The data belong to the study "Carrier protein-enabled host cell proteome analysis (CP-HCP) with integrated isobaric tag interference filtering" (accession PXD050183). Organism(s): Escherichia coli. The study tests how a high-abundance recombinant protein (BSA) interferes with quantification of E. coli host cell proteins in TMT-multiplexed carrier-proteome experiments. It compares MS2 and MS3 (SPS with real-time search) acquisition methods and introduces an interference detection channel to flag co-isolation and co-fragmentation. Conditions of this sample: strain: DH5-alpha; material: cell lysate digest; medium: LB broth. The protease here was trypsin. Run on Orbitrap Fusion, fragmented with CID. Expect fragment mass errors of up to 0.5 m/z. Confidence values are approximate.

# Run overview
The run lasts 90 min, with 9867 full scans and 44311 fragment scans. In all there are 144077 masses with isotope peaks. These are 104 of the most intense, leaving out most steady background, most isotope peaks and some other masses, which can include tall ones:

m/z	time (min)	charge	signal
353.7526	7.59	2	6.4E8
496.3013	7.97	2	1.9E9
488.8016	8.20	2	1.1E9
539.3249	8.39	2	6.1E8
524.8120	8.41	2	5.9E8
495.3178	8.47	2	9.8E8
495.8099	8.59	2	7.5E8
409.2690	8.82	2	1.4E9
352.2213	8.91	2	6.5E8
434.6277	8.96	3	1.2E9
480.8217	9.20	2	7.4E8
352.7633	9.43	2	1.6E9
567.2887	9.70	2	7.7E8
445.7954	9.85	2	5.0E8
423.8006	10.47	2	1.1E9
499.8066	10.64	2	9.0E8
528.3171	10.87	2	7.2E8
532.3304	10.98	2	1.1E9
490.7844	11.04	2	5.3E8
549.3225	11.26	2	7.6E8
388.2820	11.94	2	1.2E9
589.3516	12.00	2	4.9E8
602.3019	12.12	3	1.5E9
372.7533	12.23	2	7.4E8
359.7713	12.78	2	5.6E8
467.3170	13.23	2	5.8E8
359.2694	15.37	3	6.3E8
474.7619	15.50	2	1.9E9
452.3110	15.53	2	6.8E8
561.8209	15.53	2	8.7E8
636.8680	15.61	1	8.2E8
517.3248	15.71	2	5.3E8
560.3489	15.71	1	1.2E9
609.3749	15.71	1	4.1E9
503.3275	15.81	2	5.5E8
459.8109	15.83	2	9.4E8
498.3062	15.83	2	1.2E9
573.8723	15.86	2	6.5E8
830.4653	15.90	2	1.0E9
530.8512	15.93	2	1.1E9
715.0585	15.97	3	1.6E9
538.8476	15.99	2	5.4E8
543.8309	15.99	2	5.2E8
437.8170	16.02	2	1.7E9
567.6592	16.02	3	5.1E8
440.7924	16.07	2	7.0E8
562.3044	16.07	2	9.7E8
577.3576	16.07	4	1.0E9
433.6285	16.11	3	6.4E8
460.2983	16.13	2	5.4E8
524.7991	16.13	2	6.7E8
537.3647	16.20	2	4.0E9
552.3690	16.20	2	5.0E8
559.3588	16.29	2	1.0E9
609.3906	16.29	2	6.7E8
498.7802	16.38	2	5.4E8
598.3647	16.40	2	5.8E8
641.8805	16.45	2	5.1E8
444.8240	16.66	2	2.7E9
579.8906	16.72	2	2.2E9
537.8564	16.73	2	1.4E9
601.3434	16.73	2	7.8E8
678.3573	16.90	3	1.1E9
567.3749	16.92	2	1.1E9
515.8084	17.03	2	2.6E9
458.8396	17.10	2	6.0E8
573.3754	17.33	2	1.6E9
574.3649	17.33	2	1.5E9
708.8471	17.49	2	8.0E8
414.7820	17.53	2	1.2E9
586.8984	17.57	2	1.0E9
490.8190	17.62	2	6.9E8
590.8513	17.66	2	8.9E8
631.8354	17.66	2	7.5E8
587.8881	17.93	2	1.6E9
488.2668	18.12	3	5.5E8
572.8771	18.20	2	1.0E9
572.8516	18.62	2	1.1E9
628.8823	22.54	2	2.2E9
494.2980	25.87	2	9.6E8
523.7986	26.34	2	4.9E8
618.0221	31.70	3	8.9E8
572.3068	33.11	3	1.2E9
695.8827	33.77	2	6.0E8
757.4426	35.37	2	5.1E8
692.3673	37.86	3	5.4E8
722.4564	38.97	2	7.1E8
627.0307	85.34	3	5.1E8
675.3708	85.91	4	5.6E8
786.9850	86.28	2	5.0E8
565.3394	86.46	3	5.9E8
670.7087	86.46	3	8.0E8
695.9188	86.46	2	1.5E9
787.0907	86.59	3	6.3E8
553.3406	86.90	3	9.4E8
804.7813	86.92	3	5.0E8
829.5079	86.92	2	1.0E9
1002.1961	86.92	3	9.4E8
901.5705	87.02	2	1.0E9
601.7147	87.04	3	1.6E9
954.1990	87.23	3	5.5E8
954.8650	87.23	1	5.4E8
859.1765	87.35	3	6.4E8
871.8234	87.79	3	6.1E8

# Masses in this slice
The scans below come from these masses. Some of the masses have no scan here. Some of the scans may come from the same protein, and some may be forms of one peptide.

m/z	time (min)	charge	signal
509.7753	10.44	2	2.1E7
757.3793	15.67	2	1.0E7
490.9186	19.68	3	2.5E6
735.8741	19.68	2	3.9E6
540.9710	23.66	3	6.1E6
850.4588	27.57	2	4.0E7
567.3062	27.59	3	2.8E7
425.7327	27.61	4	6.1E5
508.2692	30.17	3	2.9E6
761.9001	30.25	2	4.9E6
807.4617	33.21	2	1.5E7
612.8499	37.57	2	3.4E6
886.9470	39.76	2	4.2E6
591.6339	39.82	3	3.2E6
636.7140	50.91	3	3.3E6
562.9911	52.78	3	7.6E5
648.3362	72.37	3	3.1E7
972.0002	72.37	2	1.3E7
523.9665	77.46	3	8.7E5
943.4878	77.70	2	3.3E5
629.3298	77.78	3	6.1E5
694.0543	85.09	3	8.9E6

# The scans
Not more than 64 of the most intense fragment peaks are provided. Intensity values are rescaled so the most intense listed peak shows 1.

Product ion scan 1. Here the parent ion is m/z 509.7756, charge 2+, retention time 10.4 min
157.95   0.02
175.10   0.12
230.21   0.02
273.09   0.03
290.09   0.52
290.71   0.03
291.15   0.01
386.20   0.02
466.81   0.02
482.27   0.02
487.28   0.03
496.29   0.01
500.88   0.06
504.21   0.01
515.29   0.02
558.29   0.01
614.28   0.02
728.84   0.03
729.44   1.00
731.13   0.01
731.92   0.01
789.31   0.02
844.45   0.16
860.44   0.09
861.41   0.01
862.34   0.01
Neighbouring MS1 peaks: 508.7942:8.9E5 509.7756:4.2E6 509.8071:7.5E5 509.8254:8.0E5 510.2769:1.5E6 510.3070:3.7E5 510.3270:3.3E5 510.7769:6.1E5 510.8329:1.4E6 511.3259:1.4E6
Ions assigned: y1 (175.10), y2 (290.09), b2 (386.20), b3 (515.29), b4 (614.28), b5 (729.44), b6 (844.45), y2-NH3 (273.09), precursor-H2O 2+ (500.88)
ID: [TMT6plex]-GVEVDDR
Est. probability: 99%

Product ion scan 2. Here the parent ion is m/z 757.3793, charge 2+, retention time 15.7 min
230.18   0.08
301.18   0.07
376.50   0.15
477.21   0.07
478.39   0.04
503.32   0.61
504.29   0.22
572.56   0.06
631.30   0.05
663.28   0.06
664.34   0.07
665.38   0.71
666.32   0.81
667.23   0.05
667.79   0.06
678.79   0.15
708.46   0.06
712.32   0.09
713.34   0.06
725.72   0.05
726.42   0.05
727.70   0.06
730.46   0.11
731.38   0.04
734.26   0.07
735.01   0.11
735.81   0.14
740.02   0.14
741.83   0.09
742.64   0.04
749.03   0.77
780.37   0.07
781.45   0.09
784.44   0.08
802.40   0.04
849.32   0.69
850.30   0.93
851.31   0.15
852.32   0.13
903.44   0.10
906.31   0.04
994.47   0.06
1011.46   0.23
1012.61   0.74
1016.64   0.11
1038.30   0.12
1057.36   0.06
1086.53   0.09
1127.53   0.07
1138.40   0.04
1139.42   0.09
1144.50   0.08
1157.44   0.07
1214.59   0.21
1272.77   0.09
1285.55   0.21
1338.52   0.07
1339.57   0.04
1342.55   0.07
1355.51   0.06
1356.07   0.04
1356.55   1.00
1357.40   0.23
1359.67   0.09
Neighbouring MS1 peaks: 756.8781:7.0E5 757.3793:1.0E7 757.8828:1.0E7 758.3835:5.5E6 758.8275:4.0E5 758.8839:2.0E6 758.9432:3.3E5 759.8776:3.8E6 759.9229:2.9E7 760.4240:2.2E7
Ions assigned: y2 (477.21), y4 (665.38), y5 (780.37), y7 (1011.46), b1 (301.18), b3 (503.32), b4 (663.28), b5 (734.26), b6 (849.32), b7 (906.31), b9 (1138.40), y7-NH3 (994.47), b3 iso1 (504.29)
ID: [TMT6plex]-ASDC[Carbamidomethyl]ADGMTK[TMT6plex]
Est. probability: 99%

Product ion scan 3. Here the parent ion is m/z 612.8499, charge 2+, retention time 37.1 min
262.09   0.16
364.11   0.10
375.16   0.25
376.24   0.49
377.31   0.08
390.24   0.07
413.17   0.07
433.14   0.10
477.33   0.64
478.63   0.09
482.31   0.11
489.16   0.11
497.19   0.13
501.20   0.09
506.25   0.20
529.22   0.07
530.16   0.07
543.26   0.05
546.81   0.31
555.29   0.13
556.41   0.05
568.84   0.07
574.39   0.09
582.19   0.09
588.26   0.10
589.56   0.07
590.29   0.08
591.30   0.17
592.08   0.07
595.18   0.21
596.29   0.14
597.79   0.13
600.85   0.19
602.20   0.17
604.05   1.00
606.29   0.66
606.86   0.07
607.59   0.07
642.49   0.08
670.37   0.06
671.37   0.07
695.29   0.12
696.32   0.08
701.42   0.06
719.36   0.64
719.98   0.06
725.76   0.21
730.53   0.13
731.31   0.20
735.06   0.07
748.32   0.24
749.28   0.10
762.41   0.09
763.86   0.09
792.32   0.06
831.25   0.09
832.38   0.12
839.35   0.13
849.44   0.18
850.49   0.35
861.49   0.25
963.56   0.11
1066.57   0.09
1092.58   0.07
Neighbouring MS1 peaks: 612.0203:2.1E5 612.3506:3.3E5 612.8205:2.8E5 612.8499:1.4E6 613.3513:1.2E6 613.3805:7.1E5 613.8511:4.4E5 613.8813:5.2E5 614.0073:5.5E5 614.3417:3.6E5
Ions assigned: y1 (376.24), y2 (477.33), y3 (606.29), y4 (719.36), y5 (850.49), y6 (963.56), y6 2+ (482.31), b2 (262.09), b3 (375.16), b4 (506.25), b6 (748.32), b7 (849.44), y4-H2O (701.42), b4-NH3 (489.16), b5-NH3 (602.20), b6-NH3 (731.31), b7-NH3 (832.38), a5 (591.30), precursor-H2O 2+ (604.05), y1 iso1 (377.31), b6 iso1 (749.28)
ID: FNLMLETK[TMT6plex]
Est. probability: 99%

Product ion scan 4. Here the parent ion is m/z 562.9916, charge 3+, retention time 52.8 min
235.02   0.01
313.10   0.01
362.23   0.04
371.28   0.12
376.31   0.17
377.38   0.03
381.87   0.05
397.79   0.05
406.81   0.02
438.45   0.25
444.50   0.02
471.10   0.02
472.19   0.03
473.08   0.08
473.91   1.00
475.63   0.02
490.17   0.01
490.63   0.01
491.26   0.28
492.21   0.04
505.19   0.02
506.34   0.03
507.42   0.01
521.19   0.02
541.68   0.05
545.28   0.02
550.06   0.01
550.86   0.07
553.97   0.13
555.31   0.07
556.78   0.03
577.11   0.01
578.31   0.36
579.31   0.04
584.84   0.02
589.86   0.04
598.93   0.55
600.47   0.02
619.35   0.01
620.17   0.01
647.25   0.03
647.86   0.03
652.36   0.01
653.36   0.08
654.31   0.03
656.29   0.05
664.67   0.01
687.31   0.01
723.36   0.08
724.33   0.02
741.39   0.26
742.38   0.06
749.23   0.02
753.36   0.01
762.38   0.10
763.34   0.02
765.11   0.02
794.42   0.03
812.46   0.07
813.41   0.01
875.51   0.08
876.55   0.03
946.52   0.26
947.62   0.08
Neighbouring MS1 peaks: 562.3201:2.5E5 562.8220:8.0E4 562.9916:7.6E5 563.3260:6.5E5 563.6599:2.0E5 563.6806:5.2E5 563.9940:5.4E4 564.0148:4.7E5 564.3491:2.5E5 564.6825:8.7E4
Ions assigned: y1 (376.31), y2 (491.26), y3 (578.31), y4 (741.39), y4 2+ (371.28), y5 (812.46), y5 2+ (406.81), b5 (762.38), b5 2+ (381.87), b6 (875.51), b6 2+ (438.45), b7 (946.52), b7 2+ (473.91), b8 2+ (555.31), b9 2+ (598.93), b10 2+ (656.29), y4-H2O (723.36), y5-H2O (794.42), b9-H2O 2+ (589.86), y1 iso1 (377.38), y2 iso1 (492.21), y3 iso1 (579.31), y4 iso1 (742.38), b5 iso1 (763.34), y5 iso1 (813.41), b6 iso1 (876.55), b7 iso1 (947.62)
ID: [TMT6plex]-NALAYLAYSDK[TMT6plex]
Est. probability: 99%

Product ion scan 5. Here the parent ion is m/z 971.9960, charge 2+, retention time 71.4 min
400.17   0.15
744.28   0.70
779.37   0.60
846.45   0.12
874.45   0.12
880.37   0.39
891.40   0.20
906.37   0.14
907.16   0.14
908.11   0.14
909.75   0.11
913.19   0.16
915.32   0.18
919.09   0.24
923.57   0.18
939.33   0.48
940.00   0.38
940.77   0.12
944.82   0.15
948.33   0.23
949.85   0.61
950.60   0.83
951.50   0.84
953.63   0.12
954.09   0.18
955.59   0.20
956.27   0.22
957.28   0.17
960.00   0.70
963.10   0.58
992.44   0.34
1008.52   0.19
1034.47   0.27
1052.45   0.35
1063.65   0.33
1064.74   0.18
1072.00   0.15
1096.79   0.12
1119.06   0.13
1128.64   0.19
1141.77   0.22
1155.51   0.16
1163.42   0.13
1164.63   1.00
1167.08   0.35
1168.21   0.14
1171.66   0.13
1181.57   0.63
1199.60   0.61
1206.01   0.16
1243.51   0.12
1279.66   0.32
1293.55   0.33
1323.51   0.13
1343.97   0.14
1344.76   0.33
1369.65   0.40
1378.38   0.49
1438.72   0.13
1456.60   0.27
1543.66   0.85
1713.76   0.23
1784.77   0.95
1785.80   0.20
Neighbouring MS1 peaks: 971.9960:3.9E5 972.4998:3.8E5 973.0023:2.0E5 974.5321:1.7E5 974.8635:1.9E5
Ions assigned: y7 (744.28), y8 (891.40), y9 (992.44), y10 (1063.65), y11 (1164.63), y12 (1293.55), y13 (1456.60), y14 (1543.66), b2 (400.17), b5 (779.37), b6 (880.37), b7 (951.50), b8 (1052.45), b9 (1199.60), y8-NH3 (874.45), y13-H2O (1438.72), b8-H2O (1034.47), b9-H2O (1181.57), precursor-H2O 2+ (963.10), y10 iso1 (1064.74)
ID: [TMT6plex]-GISYETATFPWAASGR
Est. probability: 99%

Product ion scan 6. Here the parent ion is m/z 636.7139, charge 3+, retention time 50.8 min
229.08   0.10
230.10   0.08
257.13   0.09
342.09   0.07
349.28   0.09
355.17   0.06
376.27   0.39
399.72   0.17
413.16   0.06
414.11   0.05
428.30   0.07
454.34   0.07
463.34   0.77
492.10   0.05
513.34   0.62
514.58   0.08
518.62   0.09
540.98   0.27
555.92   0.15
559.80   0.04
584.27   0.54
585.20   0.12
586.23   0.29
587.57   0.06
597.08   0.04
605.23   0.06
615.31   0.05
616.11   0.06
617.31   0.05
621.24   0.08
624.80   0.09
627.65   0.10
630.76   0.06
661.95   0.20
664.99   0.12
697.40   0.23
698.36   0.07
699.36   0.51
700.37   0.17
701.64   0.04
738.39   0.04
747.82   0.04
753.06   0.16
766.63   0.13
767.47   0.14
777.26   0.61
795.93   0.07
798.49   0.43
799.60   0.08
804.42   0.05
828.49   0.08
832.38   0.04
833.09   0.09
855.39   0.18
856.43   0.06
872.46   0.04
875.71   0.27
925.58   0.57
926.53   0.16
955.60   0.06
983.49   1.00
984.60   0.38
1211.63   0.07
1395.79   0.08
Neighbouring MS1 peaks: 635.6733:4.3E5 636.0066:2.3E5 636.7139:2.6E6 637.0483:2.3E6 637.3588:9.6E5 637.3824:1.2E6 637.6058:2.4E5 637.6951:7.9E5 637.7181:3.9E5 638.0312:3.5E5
Ions assigned: y1 (376.27), y2 (513.34), y2 2+ (257.13), y3 (584.27), y4 (697.40), y4 2+ (349.28), y5 (828.49), y6 (925.58), y6 2+ (463.34), y8 2+ (555.92), y9 2+ (605.23), y10 2+ (661.95), y12 2+ (747.82), y13 2+ (804.42), b4 (586.23), b5 (699.36), b6 (798.49), b6 2+ (399.72), b7 (855.39), b7 2+ (428.30), b8 (983.49), b9 2+ (540.98), b10 (1211.63), b12 (1395.79), b13 2+ (766.63), precursor-H2O 3+ (630.76), y3 iso1 (585.20), b5 iso1 (700.37), b6 iso1 (799.60), b7 iso1 (856.43), y6 iso1 (926.53), b8 iso1 (984.60)
ID: [TMT6plex]-AIGDIVGQPMLAHK[TMT6plex]
Est. probability: 99%

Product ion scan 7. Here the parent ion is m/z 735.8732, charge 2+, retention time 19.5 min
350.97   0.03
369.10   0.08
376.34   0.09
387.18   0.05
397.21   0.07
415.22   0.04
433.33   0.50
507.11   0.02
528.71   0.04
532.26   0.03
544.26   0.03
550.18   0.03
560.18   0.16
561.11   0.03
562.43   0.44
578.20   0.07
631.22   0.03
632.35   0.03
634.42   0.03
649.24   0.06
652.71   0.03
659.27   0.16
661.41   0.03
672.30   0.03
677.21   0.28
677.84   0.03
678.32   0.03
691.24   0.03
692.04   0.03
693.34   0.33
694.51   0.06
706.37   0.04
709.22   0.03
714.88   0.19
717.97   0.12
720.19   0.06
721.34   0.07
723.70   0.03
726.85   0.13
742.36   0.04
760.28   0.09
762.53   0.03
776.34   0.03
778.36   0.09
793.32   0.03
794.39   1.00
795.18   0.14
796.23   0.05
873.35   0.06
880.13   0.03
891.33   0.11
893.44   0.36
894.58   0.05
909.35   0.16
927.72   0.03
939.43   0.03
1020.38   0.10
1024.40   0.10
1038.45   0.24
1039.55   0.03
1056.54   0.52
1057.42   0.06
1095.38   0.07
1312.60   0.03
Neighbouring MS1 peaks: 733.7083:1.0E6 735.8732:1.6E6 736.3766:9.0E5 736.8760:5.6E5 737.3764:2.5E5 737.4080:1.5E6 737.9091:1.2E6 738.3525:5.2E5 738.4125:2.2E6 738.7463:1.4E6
Ions assigned: y1 (376.34), y2 (433.33), y3 (562.43), y4 (693.34), y5 (794.39), y6 (893.44), y7 (1056.54), b5 (578.20), b6 (677.21), b7 (778.36), b8 (909.35), b9 (1038.45), b10 (1095.38), y3-H2O (544.26), y5-H2O (776.34), b4-H2O (397.21), b5-H2O (560.18), b6-H2O (659.27), b7-H2O (760.28), b8-H2O (891.33), b9-H2O (1020.38), a4 (387.18), a5 (550.18), precursor-H2O 2+ (726.85), b5-H2O iso1 (561.11), y4 iso1 (694.51), y6 iso1 (894.58), y7 iso1 (1057.42)
ID: EDGIYVTMEGK[TMT6plex]
Est. probability: 99%

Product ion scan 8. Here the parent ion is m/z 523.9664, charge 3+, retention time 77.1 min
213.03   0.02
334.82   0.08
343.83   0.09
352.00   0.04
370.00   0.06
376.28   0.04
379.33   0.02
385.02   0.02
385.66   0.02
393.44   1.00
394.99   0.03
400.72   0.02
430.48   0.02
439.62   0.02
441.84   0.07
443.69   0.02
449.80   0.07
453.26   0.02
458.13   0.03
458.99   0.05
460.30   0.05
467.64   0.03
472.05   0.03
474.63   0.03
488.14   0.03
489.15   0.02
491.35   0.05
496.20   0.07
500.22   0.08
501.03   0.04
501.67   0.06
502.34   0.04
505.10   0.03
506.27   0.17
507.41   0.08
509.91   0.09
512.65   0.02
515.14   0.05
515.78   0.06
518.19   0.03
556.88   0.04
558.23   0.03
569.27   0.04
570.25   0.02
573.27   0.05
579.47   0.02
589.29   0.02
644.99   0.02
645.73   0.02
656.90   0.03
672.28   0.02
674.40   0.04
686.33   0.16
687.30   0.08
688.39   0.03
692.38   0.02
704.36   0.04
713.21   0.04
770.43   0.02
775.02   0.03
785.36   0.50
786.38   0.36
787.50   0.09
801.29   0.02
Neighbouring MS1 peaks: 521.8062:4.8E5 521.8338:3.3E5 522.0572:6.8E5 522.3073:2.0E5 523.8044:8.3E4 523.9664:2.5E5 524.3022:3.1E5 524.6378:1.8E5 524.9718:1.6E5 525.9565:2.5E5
Ions assigned: y3 (458.13), y4 (589.29), b5 (686.33), a3 (500.22), b6 2+ or y6 2+ (393.44), y6 or b6 (785.36), b5 iso1 (687.30)
ID: [TMT6plex]-NAISAVPVMPWR
Est. probability: 90%

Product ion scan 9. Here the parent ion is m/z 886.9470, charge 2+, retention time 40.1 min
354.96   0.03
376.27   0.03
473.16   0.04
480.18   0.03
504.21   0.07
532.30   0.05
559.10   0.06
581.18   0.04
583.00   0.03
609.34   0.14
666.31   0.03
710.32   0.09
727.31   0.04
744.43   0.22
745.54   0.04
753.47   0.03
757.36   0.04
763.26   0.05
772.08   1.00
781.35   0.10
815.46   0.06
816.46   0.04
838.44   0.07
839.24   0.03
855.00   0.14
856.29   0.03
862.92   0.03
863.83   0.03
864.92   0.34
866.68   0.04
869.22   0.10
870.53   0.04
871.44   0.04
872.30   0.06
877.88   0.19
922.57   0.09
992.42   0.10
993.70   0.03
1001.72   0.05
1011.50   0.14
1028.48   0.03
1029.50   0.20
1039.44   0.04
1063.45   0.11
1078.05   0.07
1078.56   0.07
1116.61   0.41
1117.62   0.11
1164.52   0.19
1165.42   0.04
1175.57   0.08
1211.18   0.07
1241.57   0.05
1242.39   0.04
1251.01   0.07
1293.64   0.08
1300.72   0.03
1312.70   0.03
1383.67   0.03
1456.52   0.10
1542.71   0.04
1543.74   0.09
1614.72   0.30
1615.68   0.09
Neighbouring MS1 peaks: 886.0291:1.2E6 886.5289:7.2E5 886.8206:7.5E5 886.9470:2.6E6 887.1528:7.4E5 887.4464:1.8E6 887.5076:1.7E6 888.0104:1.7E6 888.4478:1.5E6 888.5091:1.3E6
Relative to scan 5, this peptide measures about 170.10 Da lighter. Shared peaks include that scan's y7, y9, y10, y11, y12 and y13. Moved by the same mass: that scan's b5 to 609.34 (b3 here), b6 to 710.32 (b4 here), b7 to 781.35 (b5 here), b9 to 1029.50 (b7 here).
Ions assigned: y7 (744.43), y9 (992.42), y10 (1063.45), y10 2+ (532.30), y11 (1164.52), y11 2+ (583.00), y12 (1293.64), y13 (1456.52), b2 (480.18), b3 (609.34), b4 (710.32), b5 (781.35), b7 (1029.50), b9 (1312.70), b10 (1383.67), y7-NH3 (727.31), b5-H2O (763.26), b7-H2O (1011.50), a3 (581.18), a5 (753.47), precursor-H2O 2+ (877.88), y7 iso1 (745.54), y11 iso1 (1165.42)
ID: [TMT6plex]-SYETATFPWAASGR
Est. probability: 99%

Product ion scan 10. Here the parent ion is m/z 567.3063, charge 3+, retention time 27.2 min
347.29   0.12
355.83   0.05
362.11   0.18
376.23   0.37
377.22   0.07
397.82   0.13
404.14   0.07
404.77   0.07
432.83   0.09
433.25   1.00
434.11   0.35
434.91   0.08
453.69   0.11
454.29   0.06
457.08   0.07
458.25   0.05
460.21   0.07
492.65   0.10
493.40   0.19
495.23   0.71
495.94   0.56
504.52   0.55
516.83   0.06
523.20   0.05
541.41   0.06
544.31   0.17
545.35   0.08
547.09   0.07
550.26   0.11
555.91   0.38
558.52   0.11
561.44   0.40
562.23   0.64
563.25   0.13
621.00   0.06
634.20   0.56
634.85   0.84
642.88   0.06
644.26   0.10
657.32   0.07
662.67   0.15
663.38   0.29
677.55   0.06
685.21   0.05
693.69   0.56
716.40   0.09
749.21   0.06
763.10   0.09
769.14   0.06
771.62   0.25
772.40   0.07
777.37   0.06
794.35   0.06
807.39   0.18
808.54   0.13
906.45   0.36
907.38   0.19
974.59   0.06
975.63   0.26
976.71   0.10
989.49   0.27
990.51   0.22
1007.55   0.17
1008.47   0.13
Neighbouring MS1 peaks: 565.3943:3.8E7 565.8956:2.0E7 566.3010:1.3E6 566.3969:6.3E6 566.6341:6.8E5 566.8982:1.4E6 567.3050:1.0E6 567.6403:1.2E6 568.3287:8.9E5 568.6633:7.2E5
Against scan 7, the neutral mass is about 229.17 Da heavier. The peaks in common include scan 7's y1, y2, y3 and y5. Moved by the same mass: that scan's b5 to 807.39, b6 to 906.45, b7 to 1007.55.
Ions assigned: y1 (376.23), y2 (433.25), y3 (562.23), y4 2+ (347.29), y5 (794.35), y5 2+ (397.82), b4 (644.26), b5 (807.39), b5 2+ (404.14), b6 (906.45), b6 2+ (453.69), b7 (1007.55), b7 2+ (504.52), b9 2+ (634.20), y3-H2O (544.31), y5-NH3 (777.37), b7-H2O (989.49), b7-H2O 2+ (495.23), precursor-H2O 3+ (561.44), y1 iso1 (377.22), y2 iso1 (434.11), y3 iso1 (563.25), b6 iso1 (907.38), b7 iso1 (1008.47)
ID: [TMT6plex]-EDGIYVTMEGK[TMT6plex]
Est. probability: 99%

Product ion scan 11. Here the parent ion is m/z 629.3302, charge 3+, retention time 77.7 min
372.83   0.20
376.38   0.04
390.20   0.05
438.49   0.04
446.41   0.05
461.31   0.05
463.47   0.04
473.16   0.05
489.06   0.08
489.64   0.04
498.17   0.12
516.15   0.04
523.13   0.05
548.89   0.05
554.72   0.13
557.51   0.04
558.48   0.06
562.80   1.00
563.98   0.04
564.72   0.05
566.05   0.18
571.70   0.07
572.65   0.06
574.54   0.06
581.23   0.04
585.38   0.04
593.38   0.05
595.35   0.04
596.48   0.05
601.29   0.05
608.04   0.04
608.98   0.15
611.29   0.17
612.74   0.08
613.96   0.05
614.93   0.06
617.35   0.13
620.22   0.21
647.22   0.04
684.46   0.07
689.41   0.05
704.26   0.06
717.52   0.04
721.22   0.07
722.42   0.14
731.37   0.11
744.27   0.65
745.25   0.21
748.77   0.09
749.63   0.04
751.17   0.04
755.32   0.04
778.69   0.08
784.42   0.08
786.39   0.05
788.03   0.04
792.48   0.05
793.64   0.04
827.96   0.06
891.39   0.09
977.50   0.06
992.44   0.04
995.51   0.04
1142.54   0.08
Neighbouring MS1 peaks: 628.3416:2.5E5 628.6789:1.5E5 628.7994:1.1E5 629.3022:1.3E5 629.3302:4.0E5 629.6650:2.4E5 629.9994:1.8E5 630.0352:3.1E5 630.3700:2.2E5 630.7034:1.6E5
Relative to scan 5, the neutral mass is about 57.01 Da lighter. Recurring here: scan 5's y7, y8 and y9. Shifted by that mass: that scan's b5 to 722.42 (b4 here), b8 to 995.51 (b7 here), b9 to 1142.54 (b8 here).
Ions assigned: y4 (390.20), y5 (461.31), y7 (744.27), y7 2+ (372.83), y8 (891.39), y8 2+ (446.41), y9 (992.44), b3 (593.38), b4 (722.42), b7 (995.51), b7 2+ (498.17), b8 (1142.54), b9 2+ (620.22), b11 2+ (748.77), b12 2+ (784.42), b8-H2O 2+ (562.80), b9-H2O 2+ (611.29), y7 iso1 (745.25)
ID: [TMT6plex]-ISYETATFPWAASGR
Est. probability: 99%

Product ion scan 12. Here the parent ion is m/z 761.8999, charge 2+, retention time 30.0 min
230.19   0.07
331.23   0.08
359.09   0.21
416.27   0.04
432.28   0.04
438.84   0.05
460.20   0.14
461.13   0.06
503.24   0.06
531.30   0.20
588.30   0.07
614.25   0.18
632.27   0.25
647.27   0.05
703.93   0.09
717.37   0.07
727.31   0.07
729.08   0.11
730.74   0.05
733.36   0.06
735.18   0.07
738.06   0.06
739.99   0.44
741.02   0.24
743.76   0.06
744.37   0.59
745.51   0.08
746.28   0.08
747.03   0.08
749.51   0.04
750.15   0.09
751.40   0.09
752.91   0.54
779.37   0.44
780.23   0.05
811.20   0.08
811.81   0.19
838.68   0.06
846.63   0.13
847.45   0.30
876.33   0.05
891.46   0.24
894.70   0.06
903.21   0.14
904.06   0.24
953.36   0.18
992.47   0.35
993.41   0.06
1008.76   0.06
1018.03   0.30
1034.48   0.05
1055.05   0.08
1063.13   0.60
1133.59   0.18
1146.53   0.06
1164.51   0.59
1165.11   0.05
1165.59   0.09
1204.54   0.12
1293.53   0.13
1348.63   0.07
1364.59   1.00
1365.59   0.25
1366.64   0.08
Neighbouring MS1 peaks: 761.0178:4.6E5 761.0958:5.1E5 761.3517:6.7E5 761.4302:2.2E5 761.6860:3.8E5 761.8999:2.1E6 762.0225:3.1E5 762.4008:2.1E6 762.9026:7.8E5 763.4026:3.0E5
Relative to scan 9, this peptide measures about 250.09 Da lighter. Recurring here: that scan's y7, y9 and y11. Shifted by that mass: scan 9's b3 to 359.09 (b1 here), b4 to 460.20 (b2 here), b5 to 531.30 (b3 here), b7 to 779.37 (b5 here), b10 to 1133.59 (b8 here).
Ions assigned: y6 (647.27), y7 (744.37), y8 (891.46), y9 (992.47), y11 (1164.51), b1 (359.09), b2 (460.20), b3 (531.30), b4 (632.27), b5 (779.37), b6 (876.33), b8 (1133.59), b9 (1204.54), b11 (1348.63), y7-NH3 (727.31), y11-H2O (1146.53), b4-H2O (614.25), a1 (331.23), a2 (432.28), a3 (503.24), a5 (751.40), a7 (1034.48), precursor-H2O 2+ (752.91), y7 iso1 (745.51), b5 iso1 (780.23), y9 iso1 (993.41)
ID: [TMT6plex]-ETATFPWAASGR
Est. probability: 99%

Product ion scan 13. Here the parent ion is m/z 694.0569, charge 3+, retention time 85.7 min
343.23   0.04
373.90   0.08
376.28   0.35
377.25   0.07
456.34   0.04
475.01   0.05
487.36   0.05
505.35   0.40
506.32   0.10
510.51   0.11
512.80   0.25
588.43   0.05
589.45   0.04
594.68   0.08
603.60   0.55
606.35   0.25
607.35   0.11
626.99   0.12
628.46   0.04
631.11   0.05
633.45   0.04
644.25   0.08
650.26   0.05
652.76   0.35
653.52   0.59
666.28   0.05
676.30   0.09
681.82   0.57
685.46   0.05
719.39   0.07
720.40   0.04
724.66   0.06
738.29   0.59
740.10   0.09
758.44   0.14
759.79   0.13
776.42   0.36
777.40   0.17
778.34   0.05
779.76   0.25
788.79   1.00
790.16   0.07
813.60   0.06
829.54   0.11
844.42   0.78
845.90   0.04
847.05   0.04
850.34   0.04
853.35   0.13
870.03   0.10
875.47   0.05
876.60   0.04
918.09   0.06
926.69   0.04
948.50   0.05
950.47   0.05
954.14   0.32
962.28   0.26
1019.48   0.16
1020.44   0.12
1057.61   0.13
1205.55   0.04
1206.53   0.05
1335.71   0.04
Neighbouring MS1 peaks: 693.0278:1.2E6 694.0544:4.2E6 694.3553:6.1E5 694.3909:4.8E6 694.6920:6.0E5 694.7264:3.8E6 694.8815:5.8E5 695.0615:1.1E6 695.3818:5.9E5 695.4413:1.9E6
Ions assigned: y1 (376.28), y2 (505.35), y3 (606.35), y4 (719.39), y5 (776.42), y6 (875.47), y13 2+ (844.42), b6 (948.50), b7 (1019.48), b7 2+ (510.51), b8 (1205.55), b8 2+ (603.60), b9 2+ (652.76), b10 2+ (681.82), b11 2+ (738.29), b12 2+ (788.79), b13 2+ (853.35), y2-H2O (487.36), y3-H2O (588.43), y5-H2O (758.44), y1 iso1 (377.25), y2 iso1 (506.32), y3 iso1 (607.35), y5 iso1 (777.40), b7 iso1 (1020.44)
ID: [TMT6plex]-YTEPEVAWVGLTEK[TMT6plex]
Est. probability: 99%

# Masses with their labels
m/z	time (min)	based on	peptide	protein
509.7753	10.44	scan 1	[TMT6plex]-GVEVDDR	lpdA
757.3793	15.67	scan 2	[TMT6plex]-ASDC[Carbamidomethyl]ADGMTK[TMT6plex]	lpdA
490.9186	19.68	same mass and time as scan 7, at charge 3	EDGIYVTMEGK[TMT6plex]	lpdA
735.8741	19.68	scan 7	EDGIYVTMEGK[TMT6plex]	lpdA
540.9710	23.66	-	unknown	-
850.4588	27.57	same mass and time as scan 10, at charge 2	[TMT6plex]-EDGIYVTMEGK[TMT6plex]	lpdA
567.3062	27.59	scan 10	[TMT6plex]-EDGIYVTMEGK[TMT6plex]	lpdA
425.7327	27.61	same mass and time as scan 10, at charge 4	[TMT6plex]-EDGIYVTMEGK[TMT6plex]	lpdA
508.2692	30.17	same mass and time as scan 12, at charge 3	[TMT6plex]-ETATFPWAASGR	lpdA
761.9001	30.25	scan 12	[TMT6plex]-ETATFPWAASGR	lpdA
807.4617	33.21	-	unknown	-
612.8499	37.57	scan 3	FNLMLETK[TMT6plex]	lpdA
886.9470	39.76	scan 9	[TMT6plex]-SYETATFPWAASGR	lpdA
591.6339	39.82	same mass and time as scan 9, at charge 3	[TMT6plex]-SYETATFPWAASGR	lpdA
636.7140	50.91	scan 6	[TMT6plex]-AIGDIVGQPMLAHK[TMT6plex]	lpdA
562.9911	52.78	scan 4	[TMT6plex]-NALAYLAYSDK[TMT6plex]	creA
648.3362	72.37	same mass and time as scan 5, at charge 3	[TMT6plex]-GISYETATFPWAASGR	lpdA
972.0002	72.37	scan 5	[TMT6plex]-GISYETATFPWAASGR	lpdA
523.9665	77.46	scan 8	[TMT6plex]-NAISAVPVMPWR	creA
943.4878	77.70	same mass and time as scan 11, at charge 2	[TMT6plex]-ISYETATFPWAASGR	lpdA
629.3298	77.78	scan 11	[TMT6plex]-ISYETATFPWAASGR	lpdA
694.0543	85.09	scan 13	[TMT6plex]-YTEPEVAWVGLTEK[TMT6plex]	lpdA

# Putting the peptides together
- Scans 1, 2, 3, 5, 6, 7, 9, 10, 11, 12 and 13: 10 peptides of Dihydrolipoyl dehydrogenase (lpdA, P0A9P2). These scans cover residues 230-237, 245-255, 286-292, 310-323, 352-365, 371-386 and 389-398 of its 474 residues.
- Scans 4 and 8: 2 peptides of Protein CreA (creA, P0AE93). These scans cover residues 127-137 and 145-156 of its 157 residues.